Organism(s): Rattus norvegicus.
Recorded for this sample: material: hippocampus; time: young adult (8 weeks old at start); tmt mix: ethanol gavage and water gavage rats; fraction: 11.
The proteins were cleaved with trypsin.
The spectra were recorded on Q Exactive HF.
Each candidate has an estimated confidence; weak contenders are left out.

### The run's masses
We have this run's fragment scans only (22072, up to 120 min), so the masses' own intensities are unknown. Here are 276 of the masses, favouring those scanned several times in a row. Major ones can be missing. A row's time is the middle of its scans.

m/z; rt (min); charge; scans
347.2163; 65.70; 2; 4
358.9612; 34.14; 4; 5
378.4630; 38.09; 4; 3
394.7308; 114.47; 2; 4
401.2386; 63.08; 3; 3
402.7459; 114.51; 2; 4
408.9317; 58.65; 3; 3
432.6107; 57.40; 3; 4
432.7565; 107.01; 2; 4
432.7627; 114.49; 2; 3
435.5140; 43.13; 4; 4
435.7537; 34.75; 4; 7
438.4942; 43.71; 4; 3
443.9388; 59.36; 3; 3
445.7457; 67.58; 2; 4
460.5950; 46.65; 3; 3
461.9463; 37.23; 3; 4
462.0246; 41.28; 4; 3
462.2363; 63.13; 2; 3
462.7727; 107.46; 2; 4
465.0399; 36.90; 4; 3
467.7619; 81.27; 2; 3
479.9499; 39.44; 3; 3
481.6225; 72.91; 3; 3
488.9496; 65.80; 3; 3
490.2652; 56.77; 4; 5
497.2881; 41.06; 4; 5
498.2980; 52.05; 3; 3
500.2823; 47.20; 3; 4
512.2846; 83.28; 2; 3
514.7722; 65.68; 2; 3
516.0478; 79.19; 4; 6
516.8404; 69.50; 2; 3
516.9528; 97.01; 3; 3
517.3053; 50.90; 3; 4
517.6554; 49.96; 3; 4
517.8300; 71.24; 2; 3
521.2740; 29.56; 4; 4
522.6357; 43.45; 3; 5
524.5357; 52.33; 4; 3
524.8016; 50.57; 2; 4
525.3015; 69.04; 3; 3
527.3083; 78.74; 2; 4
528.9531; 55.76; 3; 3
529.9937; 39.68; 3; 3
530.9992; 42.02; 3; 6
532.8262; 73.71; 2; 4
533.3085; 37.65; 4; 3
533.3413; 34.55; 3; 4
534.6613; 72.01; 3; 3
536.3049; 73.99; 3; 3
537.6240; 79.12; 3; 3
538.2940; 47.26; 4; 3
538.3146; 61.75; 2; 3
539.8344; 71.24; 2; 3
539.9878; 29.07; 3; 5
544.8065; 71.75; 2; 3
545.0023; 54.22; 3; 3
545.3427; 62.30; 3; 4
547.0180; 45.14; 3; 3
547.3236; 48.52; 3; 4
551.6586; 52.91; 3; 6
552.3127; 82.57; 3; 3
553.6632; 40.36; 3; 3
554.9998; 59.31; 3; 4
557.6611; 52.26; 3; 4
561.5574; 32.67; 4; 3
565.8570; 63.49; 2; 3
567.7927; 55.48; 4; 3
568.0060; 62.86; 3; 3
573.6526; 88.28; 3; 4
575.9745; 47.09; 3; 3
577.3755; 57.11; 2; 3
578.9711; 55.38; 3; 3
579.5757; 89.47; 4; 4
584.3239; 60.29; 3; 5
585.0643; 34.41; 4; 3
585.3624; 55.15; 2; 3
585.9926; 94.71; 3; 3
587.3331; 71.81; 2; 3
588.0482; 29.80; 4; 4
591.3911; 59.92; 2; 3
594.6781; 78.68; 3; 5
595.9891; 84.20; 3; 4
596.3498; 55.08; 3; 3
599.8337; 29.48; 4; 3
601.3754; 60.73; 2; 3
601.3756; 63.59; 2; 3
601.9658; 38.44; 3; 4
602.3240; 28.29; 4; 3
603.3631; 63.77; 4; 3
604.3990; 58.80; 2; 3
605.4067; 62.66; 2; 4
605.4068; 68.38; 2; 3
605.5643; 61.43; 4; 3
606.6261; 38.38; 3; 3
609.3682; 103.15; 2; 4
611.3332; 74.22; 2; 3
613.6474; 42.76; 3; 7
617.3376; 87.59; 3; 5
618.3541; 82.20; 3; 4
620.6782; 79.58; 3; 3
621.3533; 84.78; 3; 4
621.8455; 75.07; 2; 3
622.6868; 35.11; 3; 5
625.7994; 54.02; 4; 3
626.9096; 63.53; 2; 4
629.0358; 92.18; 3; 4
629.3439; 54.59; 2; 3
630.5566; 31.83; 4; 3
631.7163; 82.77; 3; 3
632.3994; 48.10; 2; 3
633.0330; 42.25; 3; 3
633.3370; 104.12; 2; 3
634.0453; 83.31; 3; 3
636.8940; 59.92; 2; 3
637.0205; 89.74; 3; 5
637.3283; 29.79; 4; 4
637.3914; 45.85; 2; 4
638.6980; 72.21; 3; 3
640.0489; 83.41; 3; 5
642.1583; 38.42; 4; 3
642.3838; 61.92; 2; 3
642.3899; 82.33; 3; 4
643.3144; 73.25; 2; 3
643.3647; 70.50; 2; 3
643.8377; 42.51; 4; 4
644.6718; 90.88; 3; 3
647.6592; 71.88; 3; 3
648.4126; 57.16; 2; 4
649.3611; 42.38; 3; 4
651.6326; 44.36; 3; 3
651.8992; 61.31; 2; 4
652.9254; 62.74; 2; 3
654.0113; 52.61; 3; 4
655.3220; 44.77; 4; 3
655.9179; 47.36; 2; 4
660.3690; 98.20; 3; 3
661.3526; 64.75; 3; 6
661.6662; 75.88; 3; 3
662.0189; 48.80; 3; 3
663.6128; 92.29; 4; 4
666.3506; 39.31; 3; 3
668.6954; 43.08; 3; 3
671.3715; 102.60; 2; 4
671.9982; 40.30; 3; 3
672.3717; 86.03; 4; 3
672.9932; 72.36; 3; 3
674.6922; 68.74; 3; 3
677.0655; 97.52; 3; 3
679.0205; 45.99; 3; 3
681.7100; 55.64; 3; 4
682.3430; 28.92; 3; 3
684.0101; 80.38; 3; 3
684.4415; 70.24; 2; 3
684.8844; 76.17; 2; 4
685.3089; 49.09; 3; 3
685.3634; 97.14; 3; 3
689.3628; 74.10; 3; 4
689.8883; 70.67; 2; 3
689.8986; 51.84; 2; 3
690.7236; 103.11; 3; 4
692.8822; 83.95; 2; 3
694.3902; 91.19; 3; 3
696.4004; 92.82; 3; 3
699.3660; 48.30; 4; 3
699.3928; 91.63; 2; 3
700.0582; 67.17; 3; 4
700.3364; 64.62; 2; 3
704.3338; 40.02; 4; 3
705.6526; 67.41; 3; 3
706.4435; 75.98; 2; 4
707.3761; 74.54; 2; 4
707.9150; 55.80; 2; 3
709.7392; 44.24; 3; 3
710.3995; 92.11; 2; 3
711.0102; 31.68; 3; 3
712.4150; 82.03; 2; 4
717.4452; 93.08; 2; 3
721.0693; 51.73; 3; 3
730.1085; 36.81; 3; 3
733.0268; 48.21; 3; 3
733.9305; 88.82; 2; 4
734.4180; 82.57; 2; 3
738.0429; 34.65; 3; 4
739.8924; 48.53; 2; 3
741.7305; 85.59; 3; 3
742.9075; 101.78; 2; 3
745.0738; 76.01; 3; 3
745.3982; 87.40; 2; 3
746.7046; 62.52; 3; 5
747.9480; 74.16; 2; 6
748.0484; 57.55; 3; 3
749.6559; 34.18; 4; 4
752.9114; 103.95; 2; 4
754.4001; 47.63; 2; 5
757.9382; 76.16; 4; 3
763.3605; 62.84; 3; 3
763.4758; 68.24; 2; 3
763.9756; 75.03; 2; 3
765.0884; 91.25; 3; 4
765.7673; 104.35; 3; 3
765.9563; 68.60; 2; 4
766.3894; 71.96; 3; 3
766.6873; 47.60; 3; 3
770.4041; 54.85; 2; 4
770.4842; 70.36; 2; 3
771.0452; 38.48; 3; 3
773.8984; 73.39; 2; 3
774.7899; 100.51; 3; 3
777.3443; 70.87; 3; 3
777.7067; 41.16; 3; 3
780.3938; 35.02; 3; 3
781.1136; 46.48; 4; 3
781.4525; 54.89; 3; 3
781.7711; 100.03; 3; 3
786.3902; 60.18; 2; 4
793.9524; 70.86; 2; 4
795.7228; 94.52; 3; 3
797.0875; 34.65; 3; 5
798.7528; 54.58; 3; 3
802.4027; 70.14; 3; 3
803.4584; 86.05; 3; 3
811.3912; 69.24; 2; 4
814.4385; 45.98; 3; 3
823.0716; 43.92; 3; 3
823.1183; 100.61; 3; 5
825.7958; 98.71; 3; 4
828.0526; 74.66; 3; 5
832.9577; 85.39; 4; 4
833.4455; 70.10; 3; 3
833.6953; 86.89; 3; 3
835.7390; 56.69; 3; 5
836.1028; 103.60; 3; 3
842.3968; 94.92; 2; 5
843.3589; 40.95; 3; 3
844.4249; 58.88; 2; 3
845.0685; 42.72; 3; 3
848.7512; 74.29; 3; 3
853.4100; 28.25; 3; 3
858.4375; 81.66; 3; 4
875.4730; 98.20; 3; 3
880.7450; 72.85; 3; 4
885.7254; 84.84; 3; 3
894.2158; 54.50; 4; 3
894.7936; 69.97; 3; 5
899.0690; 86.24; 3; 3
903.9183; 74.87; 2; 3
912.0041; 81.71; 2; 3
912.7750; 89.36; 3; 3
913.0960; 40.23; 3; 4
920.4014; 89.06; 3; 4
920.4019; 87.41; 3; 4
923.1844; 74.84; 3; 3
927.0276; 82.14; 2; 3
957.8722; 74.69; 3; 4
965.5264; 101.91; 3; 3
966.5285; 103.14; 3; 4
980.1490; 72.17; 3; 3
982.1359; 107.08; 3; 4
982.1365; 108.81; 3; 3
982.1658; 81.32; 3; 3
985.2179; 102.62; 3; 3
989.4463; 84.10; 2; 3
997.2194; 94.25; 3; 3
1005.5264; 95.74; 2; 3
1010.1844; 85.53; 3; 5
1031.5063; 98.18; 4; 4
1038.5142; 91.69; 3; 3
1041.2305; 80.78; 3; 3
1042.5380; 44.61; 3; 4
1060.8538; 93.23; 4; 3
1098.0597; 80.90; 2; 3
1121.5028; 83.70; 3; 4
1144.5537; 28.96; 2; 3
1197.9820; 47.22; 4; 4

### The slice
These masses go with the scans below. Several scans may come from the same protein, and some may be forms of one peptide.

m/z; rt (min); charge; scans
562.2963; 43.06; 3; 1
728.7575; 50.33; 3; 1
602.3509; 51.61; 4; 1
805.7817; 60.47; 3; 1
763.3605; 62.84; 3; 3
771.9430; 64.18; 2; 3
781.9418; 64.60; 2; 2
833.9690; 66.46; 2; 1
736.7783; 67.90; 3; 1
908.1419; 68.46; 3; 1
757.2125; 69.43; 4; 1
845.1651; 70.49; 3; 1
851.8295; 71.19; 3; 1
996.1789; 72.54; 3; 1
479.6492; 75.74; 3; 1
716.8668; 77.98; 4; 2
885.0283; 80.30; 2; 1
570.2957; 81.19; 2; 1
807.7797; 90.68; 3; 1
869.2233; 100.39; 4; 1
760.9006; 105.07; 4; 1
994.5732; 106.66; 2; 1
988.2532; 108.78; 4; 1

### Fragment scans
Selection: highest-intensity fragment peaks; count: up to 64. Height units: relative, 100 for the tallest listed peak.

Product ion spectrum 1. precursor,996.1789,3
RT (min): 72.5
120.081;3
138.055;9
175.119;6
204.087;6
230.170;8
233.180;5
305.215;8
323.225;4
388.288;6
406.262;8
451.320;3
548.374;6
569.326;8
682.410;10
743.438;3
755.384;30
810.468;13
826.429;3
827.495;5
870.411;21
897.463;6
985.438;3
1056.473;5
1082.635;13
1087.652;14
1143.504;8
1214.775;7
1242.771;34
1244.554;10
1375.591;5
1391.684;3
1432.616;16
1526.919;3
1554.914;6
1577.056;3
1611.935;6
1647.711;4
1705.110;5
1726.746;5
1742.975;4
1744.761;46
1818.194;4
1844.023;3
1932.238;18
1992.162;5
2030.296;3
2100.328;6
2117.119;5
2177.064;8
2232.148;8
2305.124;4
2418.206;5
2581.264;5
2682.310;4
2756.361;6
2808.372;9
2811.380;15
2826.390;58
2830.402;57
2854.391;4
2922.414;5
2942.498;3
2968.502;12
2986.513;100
Sequence: (+304.21)-TYLQK(+304.21)PSQGMTSADDFFQGTR (prob. 0.99)
Peak annotations: 175.119 [y1]; 755.384 [y6]; 870.411 [y7]; 985.438 [y8]; 1056.473 [y9]; 1143.504 [y10]; 1244.554 [y11]; 1375.591 [y12]; 1432.616 [y13]; 1647.711 [y15]; 1744.761 [y16]; 2177.064 [y17]; 2305.124 [y18]; 2418.206 [y19]; 2581.264 [y20]; 406.262 [b1]; 569.326 [b2]; 682.410 [b3]; 810.468 [b4]; 1242.771 [b5]; 1554.914 [b8]; 1611.935 [b9]; 1742.975 [b10]; 1844.023 [b11]; 2117.119 [b14]; 2232.148 [b15]; 1726.746 [y16-H2O]; 1214.775 [a5]; 1526.919 [a8]; 2986.513 [precursor]; 120.081 [imm F]; 305.215 [cleaved tag]

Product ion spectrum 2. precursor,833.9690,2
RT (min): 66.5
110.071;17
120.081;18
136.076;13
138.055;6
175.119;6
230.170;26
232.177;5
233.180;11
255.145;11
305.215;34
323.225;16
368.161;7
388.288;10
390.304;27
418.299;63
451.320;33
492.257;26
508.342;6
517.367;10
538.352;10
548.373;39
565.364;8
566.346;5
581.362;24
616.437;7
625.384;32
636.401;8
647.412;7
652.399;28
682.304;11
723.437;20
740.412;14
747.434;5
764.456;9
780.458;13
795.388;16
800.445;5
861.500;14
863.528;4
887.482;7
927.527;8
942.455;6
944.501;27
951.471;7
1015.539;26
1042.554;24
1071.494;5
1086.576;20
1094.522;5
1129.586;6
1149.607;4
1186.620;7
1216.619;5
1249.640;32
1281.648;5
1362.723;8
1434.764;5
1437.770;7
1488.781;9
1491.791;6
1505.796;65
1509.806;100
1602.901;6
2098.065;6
Sequence: (+304.21)-IYAAGFDSSK(+304.21) (prob. 0.99)
Peak annotations: 451.320 [y1]; 538.352 [y2]; 625.384 [y3]; 740.412 [y4]; 887.482 [y5]; 944.501 [y6]; 1015.539 [y7]; 1086.576 [y8]; 1249.640 [y9]; 418.299 [b1]; 581.362 [b2]; 652.399 [b3]; 723.437 [b4]; 780.458 [b5]; 927.527 [b6]; 1042.554 [b7]; 1129.586 [b8]; 1216.619 [b9]; 390.304 [a1]; 120.081 [imm F]; 136.076 [imm Y]; 305.215 [cleaved tag]

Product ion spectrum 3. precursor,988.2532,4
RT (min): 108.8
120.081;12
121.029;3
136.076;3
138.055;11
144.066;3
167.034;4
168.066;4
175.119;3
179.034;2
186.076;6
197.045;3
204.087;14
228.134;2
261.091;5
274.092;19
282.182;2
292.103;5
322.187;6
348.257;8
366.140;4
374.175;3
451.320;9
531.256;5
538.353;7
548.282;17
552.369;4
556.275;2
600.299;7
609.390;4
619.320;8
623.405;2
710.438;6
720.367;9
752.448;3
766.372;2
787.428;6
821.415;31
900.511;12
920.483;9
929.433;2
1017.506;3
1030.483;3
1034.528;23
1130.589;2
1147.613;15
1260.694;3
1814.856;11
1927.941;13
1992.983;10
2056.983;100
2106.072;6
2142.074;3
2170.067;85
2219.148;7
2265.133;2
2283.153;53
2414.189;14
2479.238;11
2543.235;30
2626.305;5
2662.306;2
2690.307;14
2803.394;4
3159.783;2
Sequence: (+304.21)-ENM(+15.99)AYTVEGIRDDIEILMEFLLNVTTAPEFR (prob. 0.99)
Peak annotations: 175.119 [y1]; 322.187 [y2]; 548.282 [y4]; 619.320 [y5]; 720.367 [y6]; 821.415 [y7]; 920.483 [y8]; 1034.528 [y9]; 1147.613 [y10]; 1260.694 [y11]; 766.372 [b4]; 929.433 [b5]; 1030.483 [b6]; 1814.856 [b13]; 1927.941 [b14]; 2056.983 [b15]; 2170.067 [b16]; 2283.153 [b17]; 2414.189 [b18]; 2543.235 [b19]; 2690.307 [b20]; 2803.394 [b21]; 531.256 [y4-NH3]; 1017.506 [y9-NH3]; 1130.589 [y10-NH3]; 1992.983 [b15-CH4SO]; 2106.072 [b16-CH4SO]; 2219.148 [b17-CH4SO]; 2265.133 [b17-H2O]; 2479.238 [b19-CH4SO]; 2626.305 [b20-CH4SO]; 2142.074 [a16]; 2662.306 [a20]; 228.134 [int. LN]; 261.091 [int. ME]; 374.175 [int. LME]; 120.081 [imm F]; 136.076 [imm Y]

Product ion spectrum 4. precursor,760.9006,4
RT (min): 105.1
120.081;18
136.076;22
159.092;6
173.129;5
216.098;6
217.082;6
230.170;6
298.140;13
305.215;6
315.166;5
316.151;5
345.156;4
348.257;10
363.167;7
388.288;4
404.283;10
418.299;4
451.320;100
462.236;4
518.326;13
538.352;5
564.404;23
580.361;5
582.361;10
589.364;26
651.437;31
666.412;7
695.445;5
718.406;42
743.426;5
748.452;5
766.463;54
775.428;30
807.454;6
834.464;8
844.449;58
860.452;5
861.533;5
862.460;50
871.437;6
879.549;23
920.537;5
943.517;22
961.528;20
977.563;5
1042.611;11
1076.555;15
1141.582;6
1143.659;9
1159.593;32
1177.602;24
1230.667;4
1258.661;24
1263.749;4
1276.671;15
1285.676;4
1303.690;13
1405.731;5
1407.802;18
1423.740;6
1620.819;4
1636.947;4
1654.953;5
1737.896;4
Sequence: (+304.21)-VNAEGSVDTVFSQVC(+57.02)TYLDSLK(+304.21) (prob. 0.99)
Peak annotations: 451.320 [y1]; 564.404 [y2]; 651.437 [y3]; 766.463 [y4]; 879.549 [y5]; 1042.611 [y6]; 1143.659 [y7]; 1303.690 [y8]; 404.283 [b1]; 518.326 [b2]; 589.364 [b3]; 718.406 [b4]; 775.428 [b5]; 862.460 [b6]; 961.528 [b7]; 1076.555 [b8]; 1177.602 [b9]; 1276.671 [b10]; 1423.740 [b11]; 1737.896 [b14]; 748.452 [y4-H2O]; 861.533 [y5-H2O]; 1285.676 [y8-H2O]; 844.449 [b6-H2O]; 943.517 [b7-H2O]; 1159.593 [b9-H2O]; 1258.661 [b10-H2O]; 1405.731 [b11-H2O]; 1620.819 [b13-H2O]; 834.464 [a6]; 216.098 [int. SQ]; 217.082 [int. DT]; 298.140 [int. VDT-H2O]; 315.166 [int. SQV]; 316.151 [int. VDT]; 345.156 [int. FSQ-H2O]; 363.167 [int. FSQ]; 462.236 [int. VFSQ]; 120.081 [imm F]; 136.076 [imm Y]; 305.215 [cleaved tag]

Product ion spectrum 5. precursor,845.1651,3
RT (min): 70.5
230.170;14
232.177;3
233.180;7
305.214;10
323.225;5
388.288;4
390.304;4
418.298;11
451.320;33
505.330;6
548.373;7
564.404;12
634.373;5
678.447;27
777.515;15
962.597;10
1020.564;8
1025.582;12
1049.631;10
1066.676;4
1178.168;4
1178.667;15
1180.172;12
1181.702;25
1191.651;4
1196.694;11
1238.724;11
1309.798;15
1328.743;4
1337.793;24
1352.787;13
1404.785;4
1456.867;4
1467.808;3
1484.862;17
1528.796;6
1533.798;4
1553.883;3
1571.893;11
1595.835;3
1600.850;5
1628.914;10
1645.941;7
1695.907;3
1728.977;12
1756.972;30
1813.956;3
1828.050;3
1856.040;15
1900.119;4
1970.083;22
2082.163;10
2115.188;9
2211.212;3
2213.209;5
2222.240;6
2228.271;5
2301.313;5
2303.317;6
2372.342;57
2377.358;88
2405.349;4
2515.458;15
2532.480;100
Sequence: (+304.21)-LSEK(+304.21)N(+0.98)GVFSGQVNIK(+304.21) (prob. 0.99)
Peak annotations: 451.320 [y1]; 564.404 [y2]; 678.447 [y3]; 777.515 [y4]; 962.597 [y6]; 1049.631 [y7]; 1196.694 [y8]; 1352.787 [y10]; 1467.808 [y11]; 1900.119 [y12]; 418.298 [b1]; 505.330 [b2]; 634.373 [b3]; 1066.676 [b4]; 1181.702 [b5]; 1238.724 [b6]; 1337.793 [b7]; 1484.862 [b8]; 1571.893 [b9]; 1628.914 [b10]; 1756.972 [b11]; 1856.040 [b12]; 1970.083 [b13]; 1553.883 [b9-H2O]; 390.304 [a1]; 1309.798 [a7]; 1456.867 [a8]; 1728.977 [a11]; 1828.050 [a12]; 305.214 [cleaved tag]

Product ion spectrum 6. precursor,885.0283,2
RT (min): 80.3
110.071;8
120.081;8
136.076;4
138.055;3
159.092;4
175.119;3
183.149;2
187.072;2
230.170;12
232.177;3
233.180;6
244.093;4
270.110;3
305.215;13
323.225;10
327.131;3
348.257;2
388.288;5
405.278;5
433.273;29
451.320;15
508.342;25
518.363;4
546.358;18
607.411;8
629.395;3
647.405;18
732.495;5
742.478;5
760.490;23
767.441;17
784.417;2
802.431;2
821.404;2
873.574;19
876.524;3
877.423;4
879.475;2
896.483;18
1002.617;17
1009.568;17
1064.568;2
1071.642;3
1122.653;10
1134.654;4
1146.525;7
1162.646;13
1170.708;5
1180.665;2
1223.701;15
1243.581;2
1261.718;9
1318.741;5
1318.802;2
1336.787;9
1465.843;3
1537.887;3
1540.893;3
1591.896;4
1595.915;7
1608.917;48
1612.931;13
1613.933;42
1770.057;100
Sequence: (+304.21)-QITLLEC(+57.02)VGK(+304.21) (prob. 0.99)
Peak annotations: 451.320 [y1]; 508.342 [y2]; 607.411 [y3]; 767.441 [y4]; 896.483 [y5]; 1009.568 [y6]; 1122.653 [y7]; 1223.701 [y8]; 1336.787 [y9]; 433.273 [b1]; 546.358 [b2]; 647.405 [b3]; 760.490 [b4]; 873.574 [b5]; 1002.617 [b6]; 1162.646 [b7]; 1261.718 [b8]; 1318.741 [b9]; 629.395 [b3-H2O]; 742.478 [b4-H2O]; 405.278 [a1]; 518.363 [a2]; 732.495 [a4]; 1134.654 [a7]; 305.215 [cleaved tag]

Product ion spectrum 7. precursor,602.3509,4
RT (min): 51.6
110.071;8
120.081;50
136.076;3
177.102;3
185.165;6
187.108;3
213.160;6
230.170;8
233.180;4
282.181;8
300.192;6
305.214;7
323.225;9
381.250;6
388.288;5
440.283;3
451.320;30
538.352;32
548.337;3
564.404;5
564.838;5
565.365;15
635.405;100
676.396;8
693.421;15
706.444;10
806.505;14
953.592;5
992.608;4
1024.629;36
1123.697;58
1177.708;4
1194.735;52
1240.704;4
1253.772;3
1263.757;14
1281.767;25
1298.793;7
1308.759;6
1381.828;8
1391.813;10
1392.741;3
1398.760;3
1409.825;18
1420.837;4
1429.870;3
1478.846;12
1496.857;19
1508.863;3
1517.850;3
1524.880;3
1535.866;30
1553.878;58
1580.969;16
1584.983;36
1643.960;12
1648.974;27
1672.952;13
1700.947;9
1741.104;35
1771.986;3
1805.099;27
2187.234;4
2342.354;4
Sequence: (+304.21)-N(+0.98)K(+304.21)TAVASQSGFAPSK(+304.21) (prob. 0.95)
Peak annotations: 451.320 [y1]; 538.352 [y2]; 635.405 [y3]; 706.444 [y4]; 953.592 [b3]; 1024.629 [b4]; 1123.697 [b5]; 1194.735 [b6]; 1281.767 [b7]; 1409.825 [b8]; 1496.857 [b9]; 1553.878 [b10]; 1700.947 [b11]; 1771.986 [b12]; 1177.708 [b6-NH3]; 1263.757 [b7-H2O]; 1391.813 [b8-H2O]; 1478.846 [b9-H2O]; 1535.866 [b10-H2O]; 1253.772 [a7]; 1381.828 [a8]; 1672.952 [a11]; 120.081 [imm F]; 305.214 [cleaved tag]

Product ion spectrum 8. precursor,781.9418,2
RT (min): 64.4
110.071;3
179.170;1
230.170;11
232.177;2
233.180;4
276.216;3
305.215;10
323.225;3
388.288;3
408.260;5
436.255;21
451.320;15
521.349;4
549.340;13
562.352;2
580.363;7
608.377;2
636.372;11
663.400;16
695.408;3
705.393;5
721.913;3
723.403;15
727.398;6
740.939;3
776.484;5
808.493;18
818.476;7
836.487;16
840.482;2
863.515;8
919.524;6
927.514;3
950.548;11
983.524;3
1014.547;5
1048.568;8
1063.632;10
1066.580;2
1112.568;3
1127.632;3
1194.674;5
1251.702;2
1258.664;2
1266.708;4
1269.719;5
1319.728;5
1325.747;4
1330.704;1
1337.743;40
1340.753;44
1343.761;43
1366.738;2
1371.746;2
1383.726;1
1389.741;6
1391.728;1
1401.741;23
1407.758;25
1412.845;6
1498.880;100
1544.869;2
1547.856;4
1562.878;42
Sequence: (+304.21)-MLSSIM(+15.99)EK(+304.21) (prob. 0.99)
Peak annotations: 451.320 [y1]; 580.363 [y2]; 727.398 [y3]; 840.482 [y4]; 927.514 [y5]; 1014.547 [y6]; 1127.632 [y7]; 436.255 [b1]; 549.340 [b2]; 636.372 [b3]; 723.403 [b4]; 836.487 [b5]; 983.524 [b6]; 1112.568 [b7]; 562.352 [y2-H2O]; 663.400 [y3-CH4SO]; 776.484 [y4-CH4SO]; 863.515 [y5-CH4SO]; 950.548 [y6-CH4SO]; 1063.632 [y7-CH4SO]; 705.393 [b4-H2O]; 818.476 [b5-H2O]; 919.524 [b6-CH4SO]; 1048.568 [b7-CH4SO]; 408.260 [a1]; 521.349 [a2]; 608.377 [a3]; 695.408 [a4]; 808.493 [a5]; 1562.878 [precursor]; 305.215 [cleaved tag]

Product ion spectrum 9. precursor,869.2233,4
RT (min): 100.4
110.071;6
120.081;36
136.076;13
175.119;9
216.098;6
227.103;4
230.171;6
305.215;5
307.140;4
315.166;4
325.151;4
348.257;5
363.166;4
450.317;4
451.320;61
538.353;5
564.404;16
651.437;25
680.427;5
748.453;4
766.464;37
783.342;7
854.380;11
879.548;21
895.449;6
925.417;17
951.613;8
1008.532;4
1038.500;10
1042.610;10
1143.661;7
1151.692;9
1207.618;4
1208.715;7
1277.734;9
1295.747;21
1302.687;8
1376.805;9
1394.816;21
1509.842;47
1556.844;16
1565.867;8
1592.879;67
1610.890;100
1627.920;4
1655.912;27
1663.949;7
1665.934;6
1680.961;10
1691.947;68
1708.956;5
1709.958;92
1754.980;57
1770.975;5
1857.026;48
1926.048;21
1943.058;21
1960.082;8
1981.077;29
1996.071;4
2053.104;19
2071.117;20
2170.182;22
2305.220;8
Relative to scan 4, the neutral mass is about 433.29 Da heavier. The peaks in common include scan 4's y1, y2, y3, y4, y5, y6 and y7. Moved by the same mass: that scan's b2 to 951.613 (b3 here), b4 to 1151.692 (b5 here), b5 to 1208.715 (b6 here), b6 to 1295.747 (b7 here), b7 to 1394.816 (b8 here).
Sequence: (+304.21)-K(+304.21)VN(+0.98)AEGSVDTVFSQVC(+57.02)TYLDSLK(+304.21) (prob. 0.98)
Peak annotations: 451.320 [y1]; 564.404 [y2]; 651.437 [y3]; 766.464 [y4]; 879.548 [y5]; 1042.610 [y6]; 1143.661 [y7]; 951.613 [b3]; 1151.692 [b5]; 1208.715 [b6]; 1295.747 [b7]; 1394.816 [b8]; 1509.842 [b9]; 1610.890 [b10]; 1709.958 [b11]; 1857.026 [b12]; 748.453 [y4-H2O]; 1277.734 [b7-H2O]; 1376.805 [b8-H2O]; 1592.879 [b10-H2O]; 1691.947 [b11-H2O]; 1926.048 [b13-H2O]; 216.098 [int. SQ]; 315.166 [int. SQV]; 363.166 [int. FSQ]; 120.081 [imm F]; 136.076 [imm Y]; 305.215 [cleaved tag]

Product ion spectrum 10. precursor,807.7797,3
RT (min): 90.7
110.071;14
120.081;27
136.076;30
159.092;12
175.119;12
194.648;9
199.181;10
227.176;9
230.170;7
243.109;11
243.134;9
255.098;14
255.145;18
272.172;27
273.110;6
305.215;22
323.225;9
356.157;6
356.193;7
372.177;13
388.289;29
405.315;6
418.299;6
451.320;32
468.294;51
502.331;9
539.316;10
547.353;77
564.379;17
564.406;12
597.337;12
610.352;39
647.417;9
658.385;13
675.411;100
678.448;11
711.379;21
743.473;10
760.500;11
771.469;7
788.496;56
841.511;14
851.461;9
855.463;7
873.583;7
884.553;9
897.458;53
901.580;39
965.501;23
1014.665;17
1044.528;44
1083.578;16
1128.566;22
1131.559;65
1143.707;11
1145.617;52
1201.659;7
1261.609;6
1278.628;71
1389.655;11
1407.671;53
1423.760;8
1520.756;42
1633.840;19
Sequence: K(+304.21)NQLLLEFSFWNEPVPR (prob. 0.90); or (+304.21)-KNQLLLEFSFWNEPVPR (prob. 0.10)
The site of the modification is ambiguous.
Peak annotations, assuming the first: 175.119 [y1]; 272.172 [y2]; 468.294 [y4]; 597.337 [y5]; 711.379 [y6]; 356.193 [y6 2+]; 897.458 [y7]; 1044.528 [y8]; 1131.559 [y9]; 1278.628 [y10]; 1407.671 [y11]; 1520.756 [y12]; 1633.840 [y13]; 547.353 [b2]; 675.411 [b3]; 788.496 [b4]; 901.580 [b5]; 1014.665 [b6]; 1143.707 [b7]; 255.145 [y2-NH3]; 1261.609 [y10-NH3]; 1389.655 [y11-H2O]; 658.385 [b3-NH3]; 771.469 [b4-NH3]; 884.553 [b5-NH3]; 405.315 [a1]; 647.417 [a3]; 760.500 [a4]; 873.583 [a5]; 199.181 [int. LL-CO]; 227.176 [int. LL]; 243.109 [int. NQ]; 243.134 [int. LE]; 120.081 [imm F]; 159.092 [imm W]; 305.215 [cleaved tag]

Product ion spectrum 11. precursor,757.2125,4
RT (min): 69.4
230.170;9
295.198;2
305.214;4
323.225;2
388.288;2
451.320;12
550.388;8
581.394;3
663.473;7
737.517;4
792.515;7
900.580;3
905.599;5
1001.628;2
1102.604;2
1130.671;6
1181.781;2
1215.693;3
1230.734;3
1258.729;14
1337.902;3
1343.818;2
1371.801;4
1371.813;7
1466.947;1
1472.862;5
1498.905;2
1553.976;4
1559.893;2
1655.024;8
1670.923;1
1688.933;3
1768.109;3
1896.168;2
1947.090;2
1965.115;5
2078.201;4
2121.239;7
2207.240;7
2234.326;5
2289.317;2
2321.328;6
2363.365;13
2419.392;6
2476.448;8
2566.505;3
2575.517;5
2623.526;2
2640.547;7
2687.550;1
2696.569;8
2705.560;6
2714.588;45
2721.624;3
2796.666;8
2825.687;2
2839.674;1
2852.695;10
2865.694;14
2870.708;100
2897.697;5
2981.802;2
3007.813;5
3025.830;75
Sequence: (+304.21)-K(+304.21)YTEQITSEK(+304.21)LELVK(+304.21) (prob. 0.99)
Peak annotations: 451.320 [y1]; 550.388 [y2]; 663.473 [y3]; 792.515 [y4]; 905.599 [y5]; 1337.902 [y6]; 1466.947 [y7]; 1553.976 [y8]; 1655.024 [y9]; 1768.109 [y10]; 1896.168 [y11]; 2289.317 [y14]; 737.517 [b1]; 900.580 [b2]; 1001.628 [b3]; 1130.671 [b4]; 1258.729 [b5]; 1371.813 [b6]; 1472.862 [b7]; 1559.893 [b8]; 1688.933 [b9]; 2121.239 [b10]; 2234.326 [b11]; 2363.365 [b12]; 2476.448 [b13]; 2575.517 [b14]; 1670.923 [b9-H2O]; 1230.734 [a5]; 1343.818 [a6]; 3025.830 [precursor]; 305.214 [cleaved tag]

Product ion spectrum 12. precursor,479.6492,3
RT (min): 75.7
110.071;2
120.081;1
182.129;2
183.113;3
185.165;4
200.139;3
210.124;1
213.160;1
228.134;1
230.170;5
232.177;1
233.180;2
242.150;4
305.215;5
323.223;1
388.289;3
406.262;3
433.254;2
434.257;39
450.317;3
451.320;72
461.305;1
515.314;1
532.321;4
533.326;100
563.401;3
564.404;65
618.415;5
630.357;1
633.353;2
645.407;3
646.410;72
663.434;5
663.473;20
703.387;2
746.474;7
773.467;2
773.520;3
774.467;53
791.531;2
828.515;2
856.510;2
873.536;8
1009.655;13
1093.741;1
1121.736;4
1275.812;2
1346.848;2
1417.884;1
Sequence: (+304.21)-EVLQVLK(+304.21) (prob. 0.99)
Peak annotations: 451.320 [y1]; 564.404 [y2]; 663.473 [y3]; 791.531 [y4]; 434.257 [b1]; 533.326 [b2]; 646.410 [b3]; 774.467 [b4]; 873.536 [b5]; 773.520 [y4-H2O]; 515.314 [b2-H2O]; 856.510 [b5-NH3]; 406.262 [a1]; 618.415 [a3]; 746.474 [a4]; 185.165 [int. VL-CO]; 200.139 [int. QV-CO]; 213.160 [int. VL]; 228.134 [int. QV]; 242.150 [int. LQ]; 305.215 [cleaved tag]

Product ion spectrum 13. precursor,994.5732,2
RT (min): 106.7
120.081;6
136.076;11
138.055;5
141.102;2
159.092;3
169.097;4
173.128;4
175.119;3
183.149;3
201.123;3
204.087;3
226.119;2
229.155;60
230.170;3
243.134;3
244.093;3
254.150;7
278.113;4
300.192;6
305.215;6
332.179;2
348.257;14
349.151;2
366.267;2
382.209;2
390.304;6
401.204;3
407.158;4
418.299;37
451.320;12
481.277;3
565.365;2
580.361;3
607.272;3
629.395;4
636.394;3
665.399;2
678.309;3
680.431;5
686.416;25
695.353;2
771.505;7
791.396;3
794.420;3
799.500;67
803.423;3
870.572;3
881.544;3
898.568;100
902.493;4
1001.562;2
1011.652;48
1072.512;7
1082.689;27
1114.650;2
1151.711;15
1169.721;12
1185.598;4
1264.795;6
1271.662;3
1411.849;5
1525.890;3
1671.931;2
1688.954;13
Sequence: (+304.21)-LPNGLVIASLENYAPL (prob. 0.99)
Peak annotations: 229.155 [y2]; 300.192 [y3]; 418.299 [b1]; 629.395 [b3]; 686.416 [b4]; 799.500 [b5]; 898.568 [b6]; 1011.652 [b7]; 1082.689 [b8]; 1169.721 [b9]; 1411.849 [b11]; 1525.890 [b12]; 1688.954 [b13]; 881.544 [b6-NH3]; 1151.711 [b9-H2O]; 1264.795 [b10-H2O]; 1671.931 [b13-NH3]; 390.304 [a1]; 771.505 [a5]; 870.572 [a6]; 141.102 [int. AP-CO]; 169.097 [int. AP]; 173.128 [int. SL-CO]; 201.123 [int. SL]; 243.134 [int. LE]; 244.093 [int. EN]; 278.113 [int. NY]; 349.151 [int. NYA]; 382.209 [int. PNGL]; 401.204 [int. ASLE]; 407.158 [int. ENY]; 481.277 [int. PNGLV]; 136.076 [imm Y]; 305.215 [cleaved tag]

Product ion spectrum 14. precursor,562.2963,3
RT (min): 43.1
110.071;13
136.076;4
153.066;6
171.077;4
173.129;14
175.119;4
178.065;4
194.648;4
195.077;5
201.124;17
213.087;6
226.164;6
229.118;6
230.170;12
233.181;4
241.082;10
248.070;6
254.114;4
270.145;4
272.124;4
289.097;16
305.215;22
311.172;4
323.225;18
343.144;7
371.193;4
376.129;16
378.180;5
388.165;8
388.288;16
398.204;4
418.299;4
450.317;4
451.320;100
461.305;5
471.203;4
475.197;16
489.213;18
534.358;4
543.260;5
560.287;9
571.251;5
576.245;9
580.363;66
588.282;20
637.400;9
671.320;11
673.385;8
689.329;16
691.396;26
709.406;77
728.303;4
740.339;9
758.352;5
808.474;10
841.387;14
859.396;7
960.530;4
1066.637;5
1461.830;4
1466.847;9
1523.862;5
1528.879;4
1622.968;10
Sequence: ISC(+57.02)QVTSTVEEK(+304.21) (prob. 0.99)
Peak annotations: 451.320 [y1]; 226.164 [y1 2+]; 580.363 [y2]; 709.406 [y3]; 808.474 [y4]; 201.124 [b2]; 489.213 [b4]; 588.282 [b5]; 689.329 [b6]; 691.396 [y3-H2O]; 343.144 [b3-H2O]; 471.203 [b4-H2O]; 571.251 [b5-NH3]; 671.320 [b6-H2O]; 758.352 [b7-H2O]; 859.396 [b8-H2O]; 173.129 [a2]; 560.287 [a5]; 229.118 [int. VE]; 248.070 [int. SC(+57.02)]; 289.097 [int. C(+57.02)Q]; 376.129 [int. SC(+57.02)Q]; 388.165 [int. C(+57.02)QV]; 475.197 [int. SC(+57.02)QV]; 305.215 [cleaved tag]

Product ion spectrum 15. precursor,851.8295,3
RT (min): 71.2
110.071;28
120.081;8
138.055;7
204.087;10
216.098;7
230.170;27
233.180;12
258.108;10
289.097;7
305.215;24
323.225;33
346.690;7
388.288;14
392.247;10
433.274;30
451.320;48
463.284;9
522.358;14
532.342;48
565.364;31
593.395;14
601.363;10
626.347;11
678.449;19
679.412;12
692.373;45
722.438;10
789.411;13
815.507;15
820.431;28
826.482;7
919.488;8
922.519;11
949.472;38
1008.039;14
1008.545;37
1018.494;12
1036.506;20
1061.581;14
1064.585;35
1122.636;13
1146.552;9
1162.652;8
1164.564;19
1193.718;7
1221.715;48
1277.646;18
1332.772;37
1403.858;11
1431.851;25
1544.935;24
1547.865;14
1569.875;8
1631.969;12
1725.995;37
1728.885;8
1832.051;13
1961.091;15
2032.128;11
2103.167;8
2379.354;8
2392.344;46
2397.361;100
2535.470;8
Sequence: (+304.21)-SAYYK(+304.21)PLLSAEEAAK(+304.21) (prob. 0.99)
Peak annotations: 451.320 [y1]; 522.358 [y2]; 593.395 [y3]; 722.438 [y4]; 922.519 [y6]; 1122.636 [y8]; 1332.772 [y10]; 392.247 [b1]; 463.284 [b2]; 626.347 [b3]; 789.411 [b4]; 1221.715 [b5]; 1431.851 [b7]; 1544.935 [b8]; 1631.969 [b9]; 1832.051 [b11]; 1961.091 [b12]; 2032.128 [b13]; 2103.167 [b14]; 1193.718 [a5]; 1403.858 [a7]; 305.215 [cleaved tag]

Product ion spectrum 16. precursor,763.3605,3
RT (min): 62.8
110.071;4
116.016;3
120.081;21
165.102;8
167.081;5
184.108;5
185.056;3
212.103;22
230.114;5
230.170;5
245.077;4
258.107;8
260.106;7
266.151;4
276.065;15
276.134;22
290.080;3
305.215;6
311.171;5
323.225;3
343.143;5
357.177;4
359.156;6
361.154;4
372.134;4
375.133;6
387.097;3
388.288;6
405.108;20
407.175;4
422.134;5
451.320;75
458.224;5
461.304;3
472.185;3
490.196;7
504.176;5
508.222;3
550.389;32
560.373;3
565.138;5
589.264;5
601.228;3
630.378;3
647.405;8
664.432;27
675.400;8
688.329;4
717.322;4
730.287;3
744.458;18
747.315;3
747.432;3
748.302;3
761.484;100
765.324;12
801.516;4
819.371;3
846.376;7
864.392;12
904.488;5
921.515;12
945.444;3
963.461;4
Sequence: FQMTQEVVC(+57.02)DEC(+57.02)PNVK(+304.21) (prob. 0.99)
Peak annotations: 451.320 [y1]; 550.389 [y2]; 664.432 [y3]; 761.484 [y4]; 921.515 [y5]; 276.134 [b2]; 407.175 [b3]; 508.222 [b4]; 765.324 [b6]; 864.392 [b7]; 963.461 [b8]; 647.405 [y3-NH3]; 744.458 [y4-NH3]; 904.488 [y5-NH3]; 747.315 [b6-H2O]; 748.302 [b6-NH3]; 846.376 [b7-H2O]; 945.444 [b8-H2O]; 184.108 [int. PN-CO]; 212.103 [int. PN]; 230.114 [int. TQ]; 245.077 [int. DE]; 258.107 [int. QE]; 260.106 [int. QM]; 276.065 [int. C(+57.02)D]; 290.080 [int. EC(+57.02)]; 311.171 [int. PNV]; 343.143 [int. QMT-H2O]; 357.177 [int. QEV]; 359.156 [int. TQE]; 361.154 [int. QMT]; 372.134 [int. C(+57.02)PN]; 375.133 [int. VC(+57.02)D]; 387.097 [int. C(+57.02)DE-H2O]; 405.108 [int. C(+57.02)DE]; 458.224 [int. TQEV]; 490.196 [int. MTQE]; 504.176 [int. VC(+57.02)DE]; 565.138 [int. C(+57.02)DEC(+57.02)]; 120.081 [imm F]; 305.215 [cleaved tag]

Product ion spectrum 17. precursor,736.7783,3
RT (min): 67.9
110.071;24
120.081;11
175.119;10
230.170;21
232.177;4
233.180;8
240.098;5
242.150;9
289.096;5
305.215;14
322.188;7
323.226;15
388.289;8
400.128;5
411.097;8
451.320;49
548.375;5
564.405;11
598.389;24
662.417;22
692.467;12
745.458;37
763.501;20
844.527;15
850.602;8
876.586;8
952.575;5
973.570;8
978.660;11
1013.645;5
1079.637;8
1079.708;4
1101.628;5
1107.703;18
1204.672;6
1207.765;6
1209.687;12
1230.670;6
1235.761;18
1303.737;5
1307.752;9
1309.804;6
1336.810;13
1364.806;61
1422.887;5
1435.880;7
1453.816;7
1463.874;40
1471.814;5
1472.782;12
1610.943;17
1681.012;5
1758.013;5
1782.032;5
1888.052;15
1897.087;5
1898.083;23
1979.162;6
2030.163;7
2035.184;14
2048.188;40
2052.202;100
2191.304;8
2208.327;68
Sequence: (+304.21)-K(+304.21)LQEQEVFFK(+304.21) (prob. 0.99)
Peak annotations: 451.320 [y1]; 598.389 [y2]; 745.458 [y3]; 844.527 [y4]; 973.570 [y5]; 1101.628 [y6]; 1230.670 [y7]; 1471.814 [y9]; 850.602 [b2]; 978.660 [b3]; 1107.703 [b4]; 1235.761 [b5]; 1364.806 [b6]; 1463.874 [b7]; 1610.943 [b8]; 1758.013 [b9]; 1453.816 [y9-H2O]; 1079.708 [a4]; 1207.765 [a5]; 1336.810 [a6]; 1435.880 [a7]; 2208.327 [precursor]; 120.081 [imm F]; 305.215 [cleaved tag]

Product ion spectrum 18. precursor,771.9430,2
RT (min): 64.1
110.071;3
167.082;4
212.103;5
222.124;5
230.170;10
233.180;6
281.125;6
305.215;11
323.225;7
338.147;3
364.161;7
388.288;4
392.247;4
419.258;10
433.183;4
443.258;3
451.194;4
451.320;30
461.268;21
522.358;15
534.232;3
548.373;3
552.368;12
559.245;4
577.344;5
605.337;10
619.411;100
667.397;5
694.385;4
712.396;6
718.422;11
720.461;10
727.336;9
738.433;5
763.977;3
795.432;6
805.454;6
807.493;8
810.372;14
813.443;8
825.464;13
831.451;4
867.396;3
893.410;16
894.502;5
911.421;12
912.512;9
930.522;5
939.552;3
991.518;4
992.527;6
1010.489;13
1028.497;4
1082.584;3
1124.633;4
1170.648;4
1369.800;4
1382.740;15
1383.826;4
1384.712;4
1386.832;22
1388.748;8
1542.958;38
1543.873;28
Sequence: (+304.21)-NWLSADTK(+304.21) (prob. 0.99)
Peak annotations: 451.320 [y1]; 552.368 [y2]; 667.397 [y3]; 738.433 [y4]; 825.464 [y5]; 1124.633 [y7]; 419.258 [b1]; 605.337 [b2]; 718.422 [b3]; 805.454 [b4]; 991.518 [b6]; 461.268 [y6-NH3 2+]; 577.344 [a2]; 305.215 [cleaved tag]

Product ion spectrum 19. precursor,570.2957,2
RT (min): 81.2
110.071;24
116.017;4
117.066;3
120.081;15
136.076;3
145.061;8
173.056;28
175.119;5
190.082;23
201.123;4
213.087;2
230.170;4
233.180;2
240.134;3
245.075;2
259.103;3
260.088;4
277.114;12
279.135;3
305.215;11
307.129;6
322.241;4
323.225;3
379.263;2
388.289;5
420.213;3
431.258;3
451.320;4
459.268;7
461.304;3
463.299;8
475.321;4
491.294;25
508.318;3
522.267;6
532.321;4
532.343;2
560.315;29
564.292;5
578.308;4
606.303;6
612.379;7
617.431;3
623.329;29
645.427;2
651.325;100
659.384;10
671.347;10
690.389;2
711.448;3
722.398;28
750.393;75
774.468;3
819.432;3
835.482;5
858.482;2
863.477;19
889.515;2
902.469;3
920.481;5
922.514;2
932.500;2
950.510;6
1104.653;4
Sequence: (+304.21)-WC(+57.02)VLSGN (prob. 0.90)
Peak annotations: 190.082 [y2]; 277.114 [y3]; 491.294 [b1]; 651.325 [b2]; 750.393 [b3]; 863.477 [b4]; 950.510 [b5]; 173.056 [y2-NH3]; 259.103 [y3-H2O]; 260.088 [y3-NH3]; 932.500 [b5-H2O]; 463.299 [a1]; 623.329 [a2]; 722.398 [a3]; 835.482 [a4]; 922.514 [a5]; 117.066 [int. SG-CO]; 145.061 [int. SG]; 201.123 [int. LS]; 305.215 [cleaved tag]

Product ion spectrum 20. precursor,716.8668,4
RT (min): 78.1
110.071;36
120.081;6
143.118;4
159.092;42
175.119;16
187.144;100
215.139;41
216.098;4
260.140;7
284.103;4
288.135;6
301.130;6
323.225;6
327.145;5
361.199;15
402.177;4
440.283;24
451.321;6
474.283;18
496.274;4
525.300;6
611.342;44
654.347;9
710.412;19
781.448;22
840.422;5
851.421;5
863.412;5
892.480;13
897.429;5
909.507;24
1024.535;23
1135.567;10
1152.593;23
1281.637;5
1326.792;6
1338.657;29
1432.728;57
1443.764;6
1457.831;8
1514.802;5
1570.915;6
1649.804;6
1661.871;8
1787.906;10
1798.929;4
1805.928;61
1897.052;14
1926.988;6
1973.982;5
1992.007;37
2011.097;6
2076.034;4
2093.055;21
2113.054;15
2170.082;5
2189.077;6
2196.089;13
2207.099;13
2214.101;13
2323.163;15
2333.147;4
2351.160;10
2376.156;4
Sequence: (+304.21)-TLVGTWNTWYGEQDQAVHLWR (prob. 0.99)
Peak annotations: 175.119 [y1]; 361.199 [y2]; 474.283 [y3]; 611.342 [y4]; 710.412 [y5]; 781.448 [y6]; 909.507 [y7]; 1024.535 [y8]; 1152.593 [y9]; 1281.637 [y10]; 1338.657 [y11]; 892.480 [y7-NH3]; 1135.567 [y9-NH3]; 1432.728 [precursor 2+]; 402.177 [int. TWN]; 110.071 [imm H]; 159.092 [imm W]

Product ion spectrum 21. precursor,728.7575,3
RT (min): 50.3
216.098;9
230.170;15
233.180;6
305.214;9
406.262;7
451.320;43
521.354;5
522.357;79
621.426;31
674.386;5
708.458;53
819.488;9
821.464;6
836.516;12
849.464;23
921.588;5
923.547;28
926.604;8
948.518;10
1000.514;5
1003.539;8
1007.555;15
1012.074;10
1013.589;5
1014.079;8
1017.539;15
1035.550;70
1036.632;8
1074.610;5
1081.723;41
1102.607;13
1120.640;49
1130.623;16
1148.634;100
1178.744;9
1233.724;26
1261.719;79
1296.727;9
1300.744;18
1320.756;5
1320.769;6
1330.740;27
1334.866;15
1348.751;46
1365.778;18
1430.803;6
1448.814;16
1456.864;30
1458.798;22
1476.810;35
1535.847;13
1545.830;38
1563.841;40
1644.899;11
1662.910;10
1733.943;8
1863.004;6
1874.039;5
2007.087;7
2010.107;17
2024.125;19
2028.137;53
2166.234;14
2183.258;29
Sequence: (+304.21)-RGNNTTSLLSQSVAK(+304.21) (prob. 0.99)
Peak annotations: 451.320 [y1]; 522.357 [y2]; 621.426 [y3]; 708.458 [y4]; 836.516 [y5]; 923.547 [y6]; 1036.632 [y7]; 948.518 [b6]; 1035.550 [b7]; 1148.634 [b8]; 1261.719 [b9]; 1348.751 [b10]; 1476.810 [b11]; 1563.841 [b12]; 1662.910 [b13]; 1733.943 [b14]; 819.488 [y5-NH3]; 1320.769 [y10-NH3]; 1535.847 [y12-NH3]; 1017.539 [b7-H2O]; 1130.623 [b8-H2O]; 1330.740 [b10-H2O]; 1458.798 [b11-H2O]; 1545.830 [b12-H2O]; 1644.899 [b13-H2O]; 1007.555 [a7]; 1120.640 [a8]; 1233.724 [a9]; 1320.756 [a10]; 1448.814 [a11]; 216.098 [int. NT]; 305.214 [cleaved tag]

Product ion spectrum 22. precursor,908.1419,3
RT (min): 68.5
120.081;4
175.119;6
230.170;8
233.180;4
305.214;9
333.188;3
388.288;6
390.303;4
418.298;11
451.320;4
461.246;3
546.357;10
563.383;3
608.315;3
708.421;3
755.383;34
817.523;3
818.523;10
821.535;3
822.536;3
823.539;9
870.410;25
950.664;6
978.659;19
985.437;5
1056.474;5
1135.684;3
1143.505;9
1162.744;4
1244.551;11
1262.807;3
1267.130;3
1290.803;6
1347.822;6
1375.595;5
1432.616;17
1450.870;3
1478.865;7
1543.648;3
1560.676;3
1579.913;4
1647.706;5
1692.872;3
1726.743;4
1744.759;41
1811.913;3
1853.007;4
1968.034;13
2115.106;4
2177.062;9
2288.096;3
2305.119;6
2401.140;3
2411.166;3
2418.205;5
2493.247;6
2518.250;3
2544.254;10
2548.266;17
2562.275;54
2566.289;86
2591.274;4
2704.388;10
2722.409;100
Relative to scan 1, the neutral mass is about 264.11 Da lighter. Recurring here: scan 1's y10, y11, y12, y13, y15, y16, y17 and y18. Moved by the same mass: that scan's b3 to 418.298 (b1 here), b4 to 546.357 (b2 here), b5 to 978.659 (b3 here), b8 to 1290.803 (b6 here), b9 to 1347.822 (b7 here).
Sequence: (+304.21)-LQK(+304.21)PSQGMTSADDFFQGTR (prob. 0.99)
Peak annotations: 175.119 [y1]; 333.188 [y3]; 461.246 [y4]; 608.315 [y5]; 755.383 [y6]; 870.410 [y7]; 985.437 [y8]; 1056.474 [y9]; 1143.505 [y10]; 1244.551 [y11]; 1375.595 [y12]; 1432.616 [y13]; 1560.676 [y14]; 1647.706 [y15]; 1744.759 [y16]; 2177.062 [y17]; 2305.119 [y18]; 418.298 [b1]; 546.357 [b2]; 978.659 [b3]; 1162.744 [b5]; 1290.803 [b6]; 1347.822 [b7]; 1478.865 [b8]; 1579.913 [b9]; 1853.007 [b12]; 1968.034 [b13]; 2115.106 [b14]; 1543.648 [y14-NH3]; 1726.743 [y16-H2O]; 2288.096 [y18-NH3]; 390.303 [a1]; 950.664 [a3]; 1262.807 [a6]; 1450.870 [a8]; 2722.409 [precursor]; 120.081 [imm F]; 305.214 [cleaved tag]

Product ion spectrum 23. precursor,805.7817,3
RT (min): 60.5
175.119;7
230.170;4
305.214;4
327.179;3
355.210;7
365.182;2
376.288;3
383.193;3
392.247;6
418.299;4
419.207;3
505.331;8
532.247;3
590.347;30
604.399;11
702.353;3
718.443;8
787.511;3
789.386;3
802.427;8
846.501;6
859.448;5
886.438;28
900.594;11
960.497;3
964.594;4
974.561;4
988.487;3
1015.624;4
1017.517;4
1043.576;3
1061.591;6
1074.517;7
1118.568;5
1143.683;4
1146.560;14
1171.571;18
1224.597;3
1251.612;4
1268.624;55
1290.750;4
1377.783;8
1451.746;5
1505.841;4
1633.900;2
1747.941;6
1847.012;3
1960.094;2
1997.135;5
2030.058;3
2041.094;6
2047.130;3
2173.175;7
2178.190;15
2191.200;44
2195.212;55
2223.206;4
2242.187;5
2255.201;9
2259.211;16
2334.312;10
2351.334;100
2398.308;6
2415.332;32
Sequence: (+304.21)-SLVNQQSFQDIK(+304.21)PM(+15.99)R (prob. 0.85); or something unlisted (prob. 0.15)
Peak annotations: 175.119 [y1]; 419.207 [y3]; 964.594 [y5]; 392.247 [b1]; 505.331 [b2]; 604.399 [b3]; 718.443 [b4]; 846.501 [b5]; 974.561 [b6]; 1061.591 [b7]; 1451.746 [b10]; 1997.135 [b12]; 355.210 [y3-CH4SO]; 787.511 [y4-CH4SO]; 900.594 [y5-CH4SO]; 1015.624 [y6-CH4SO]; 1143.683 [y7-CH4SO]; 1290.750 [y8-CH4SO]; 1377.783 [y9-CH4SO]; 1505.841 [y10-CH4SO]; 1633.900 [y11-CH4SO]; 1747.941 [y12-CH4SO]; 1847.012 [y13-CH4SO]; 1960.094 [y14-CH4SO]; 1043.576 [b7-H2O]; 2223.206 [b14-H2O]; 2415.332 [precursor]; 305.214 [cleaved tag]

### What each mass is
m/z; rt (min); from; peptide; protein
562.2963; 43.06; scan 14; ISC(+57.02)QVTSTVEEK(+304.21); Anln
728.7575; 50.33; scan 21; (+304.21)-RGNNTTSLLSQSVAK(+304.21); Uqcrc2
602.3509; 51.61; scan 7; (+304.21)-N(+0.98)K(+304.21)TAVASQSGFAPSK(+304.21); Anln
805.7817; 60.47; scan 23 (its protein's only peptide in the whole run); (+304.21)-SLVNQQSFQDIK(+304.21)PM(+15.99)R; Rap2c (rests on one peptide)
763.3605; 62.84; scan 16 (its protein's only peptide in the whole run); FQMTQEVVC(+57.02)DEC(+57.02)PNVK(+304.21); Dnajb11 (rests on one peptide)
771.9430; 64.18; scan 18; (+304.21)-NWLSADTK(+304.21); Anln
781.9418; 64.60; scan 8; (+304.21)-MLSSIM(+15.99)EK(+304.21); Ak1
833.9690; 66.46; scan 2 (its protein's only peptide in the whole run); (+304.21)-IYAAGFDSSK(+304.21); Peli1 (rests on one peptide)
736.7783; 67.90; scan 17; (+304.21)-K(+304.21)LQEQEVFFK(+304.21); Slk
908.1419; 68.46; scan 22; (+304.21)-LQK(+304.21)PSQGMTSADDFFQGTR; Crmp1
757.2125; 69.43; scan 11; (+304.21)-K(+304.21)YTEQITSEK(+304.21)LELVK(+304.21); Ndufa5
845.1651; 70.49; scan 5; (+304.21)-LSEK(+304.21)N(+0.98)GVFSGQVNIK(+304.21); Anln
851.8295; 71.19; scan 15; (+304.21)-SAYYK(+304.21)PLLSAEEAAK(+304.21); Snd1
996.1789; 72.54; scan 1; (+304.21)-TYLQK(+304.21)PSQGMTSADDFFQGTR; Crmp1
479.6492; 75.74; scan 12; (+304.21)-EVLQVLK(+304.21); Maip1
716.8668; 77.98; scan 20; (+304.21)-TLVGTWNTWYGEQDQAVHLWR; Nipsnap2
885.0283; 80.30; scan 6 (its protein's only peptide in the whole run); (+304.21)-QITLLEC(+57.02)VGK(+304.21); Acvr1 (rests on one peptide)
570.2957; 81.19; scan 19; (+304.21)-WC(+57.02)VLSGN; Anln
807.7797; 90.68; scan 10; K(+304.21)NQLLLEFSFWNEPVPR (site uncertain); Nipsnap2
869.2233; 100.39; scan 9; (+304.21)-K(+304.21)VN(+0.98)AEGSVDTVFSQVC(+57.02)TYLDSLK(+304.21); Ak1
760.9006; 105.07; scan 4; (+304.21)-VNAEGSVDTVFSQVC(+57.02)TYLDSLK(+304.21); Ak1
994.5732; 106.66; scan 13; (+304.21)-LPNGLVIASLENYAPL; Uqcrc2
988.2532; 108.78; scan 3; (+304.21)-ENM(+15.99)AYTVEGIRDDIEILMEFLLNVTTAPEFR; Uqcrc2

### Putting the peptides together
- Scans 1 and 22: 2 peptides of Dihydropyrimidinase-related protein 1 (Crmp1, Q62950). These scans cover residues 74-94 of its 572 residues.
- Scans 3, 13 and 21: 3 peptides of Cytochrome b-c1 complex subunit 2, mitochondrial (Uqcrc2, P32551). These scans cover residues 42-57, 116-146 and 300-314 of its 452 residues.
- Scans 4, 8 and 9: 3 peptides of Adenylate kinase isoenzyme 1 (Ak1, P39069). These scans cover residues 56-63 and 172-194 of its 194 residues.
- Scans 5, 7, 14, 18 and 19: 5 peptides of Anillin, actin binding protein (Anln, A0A8I6AE50). These scans cover residues 693-707, 779-793, 986-997, 1016-1022 and 1095-1102 of its 1134 residues.
- Scans 10 and 20: 2 peptides of Glioblastoma amplified sequence (Nipsnap2, Q5RK08). These scans cover residues 104-124 and 160-176 of its 281 residues.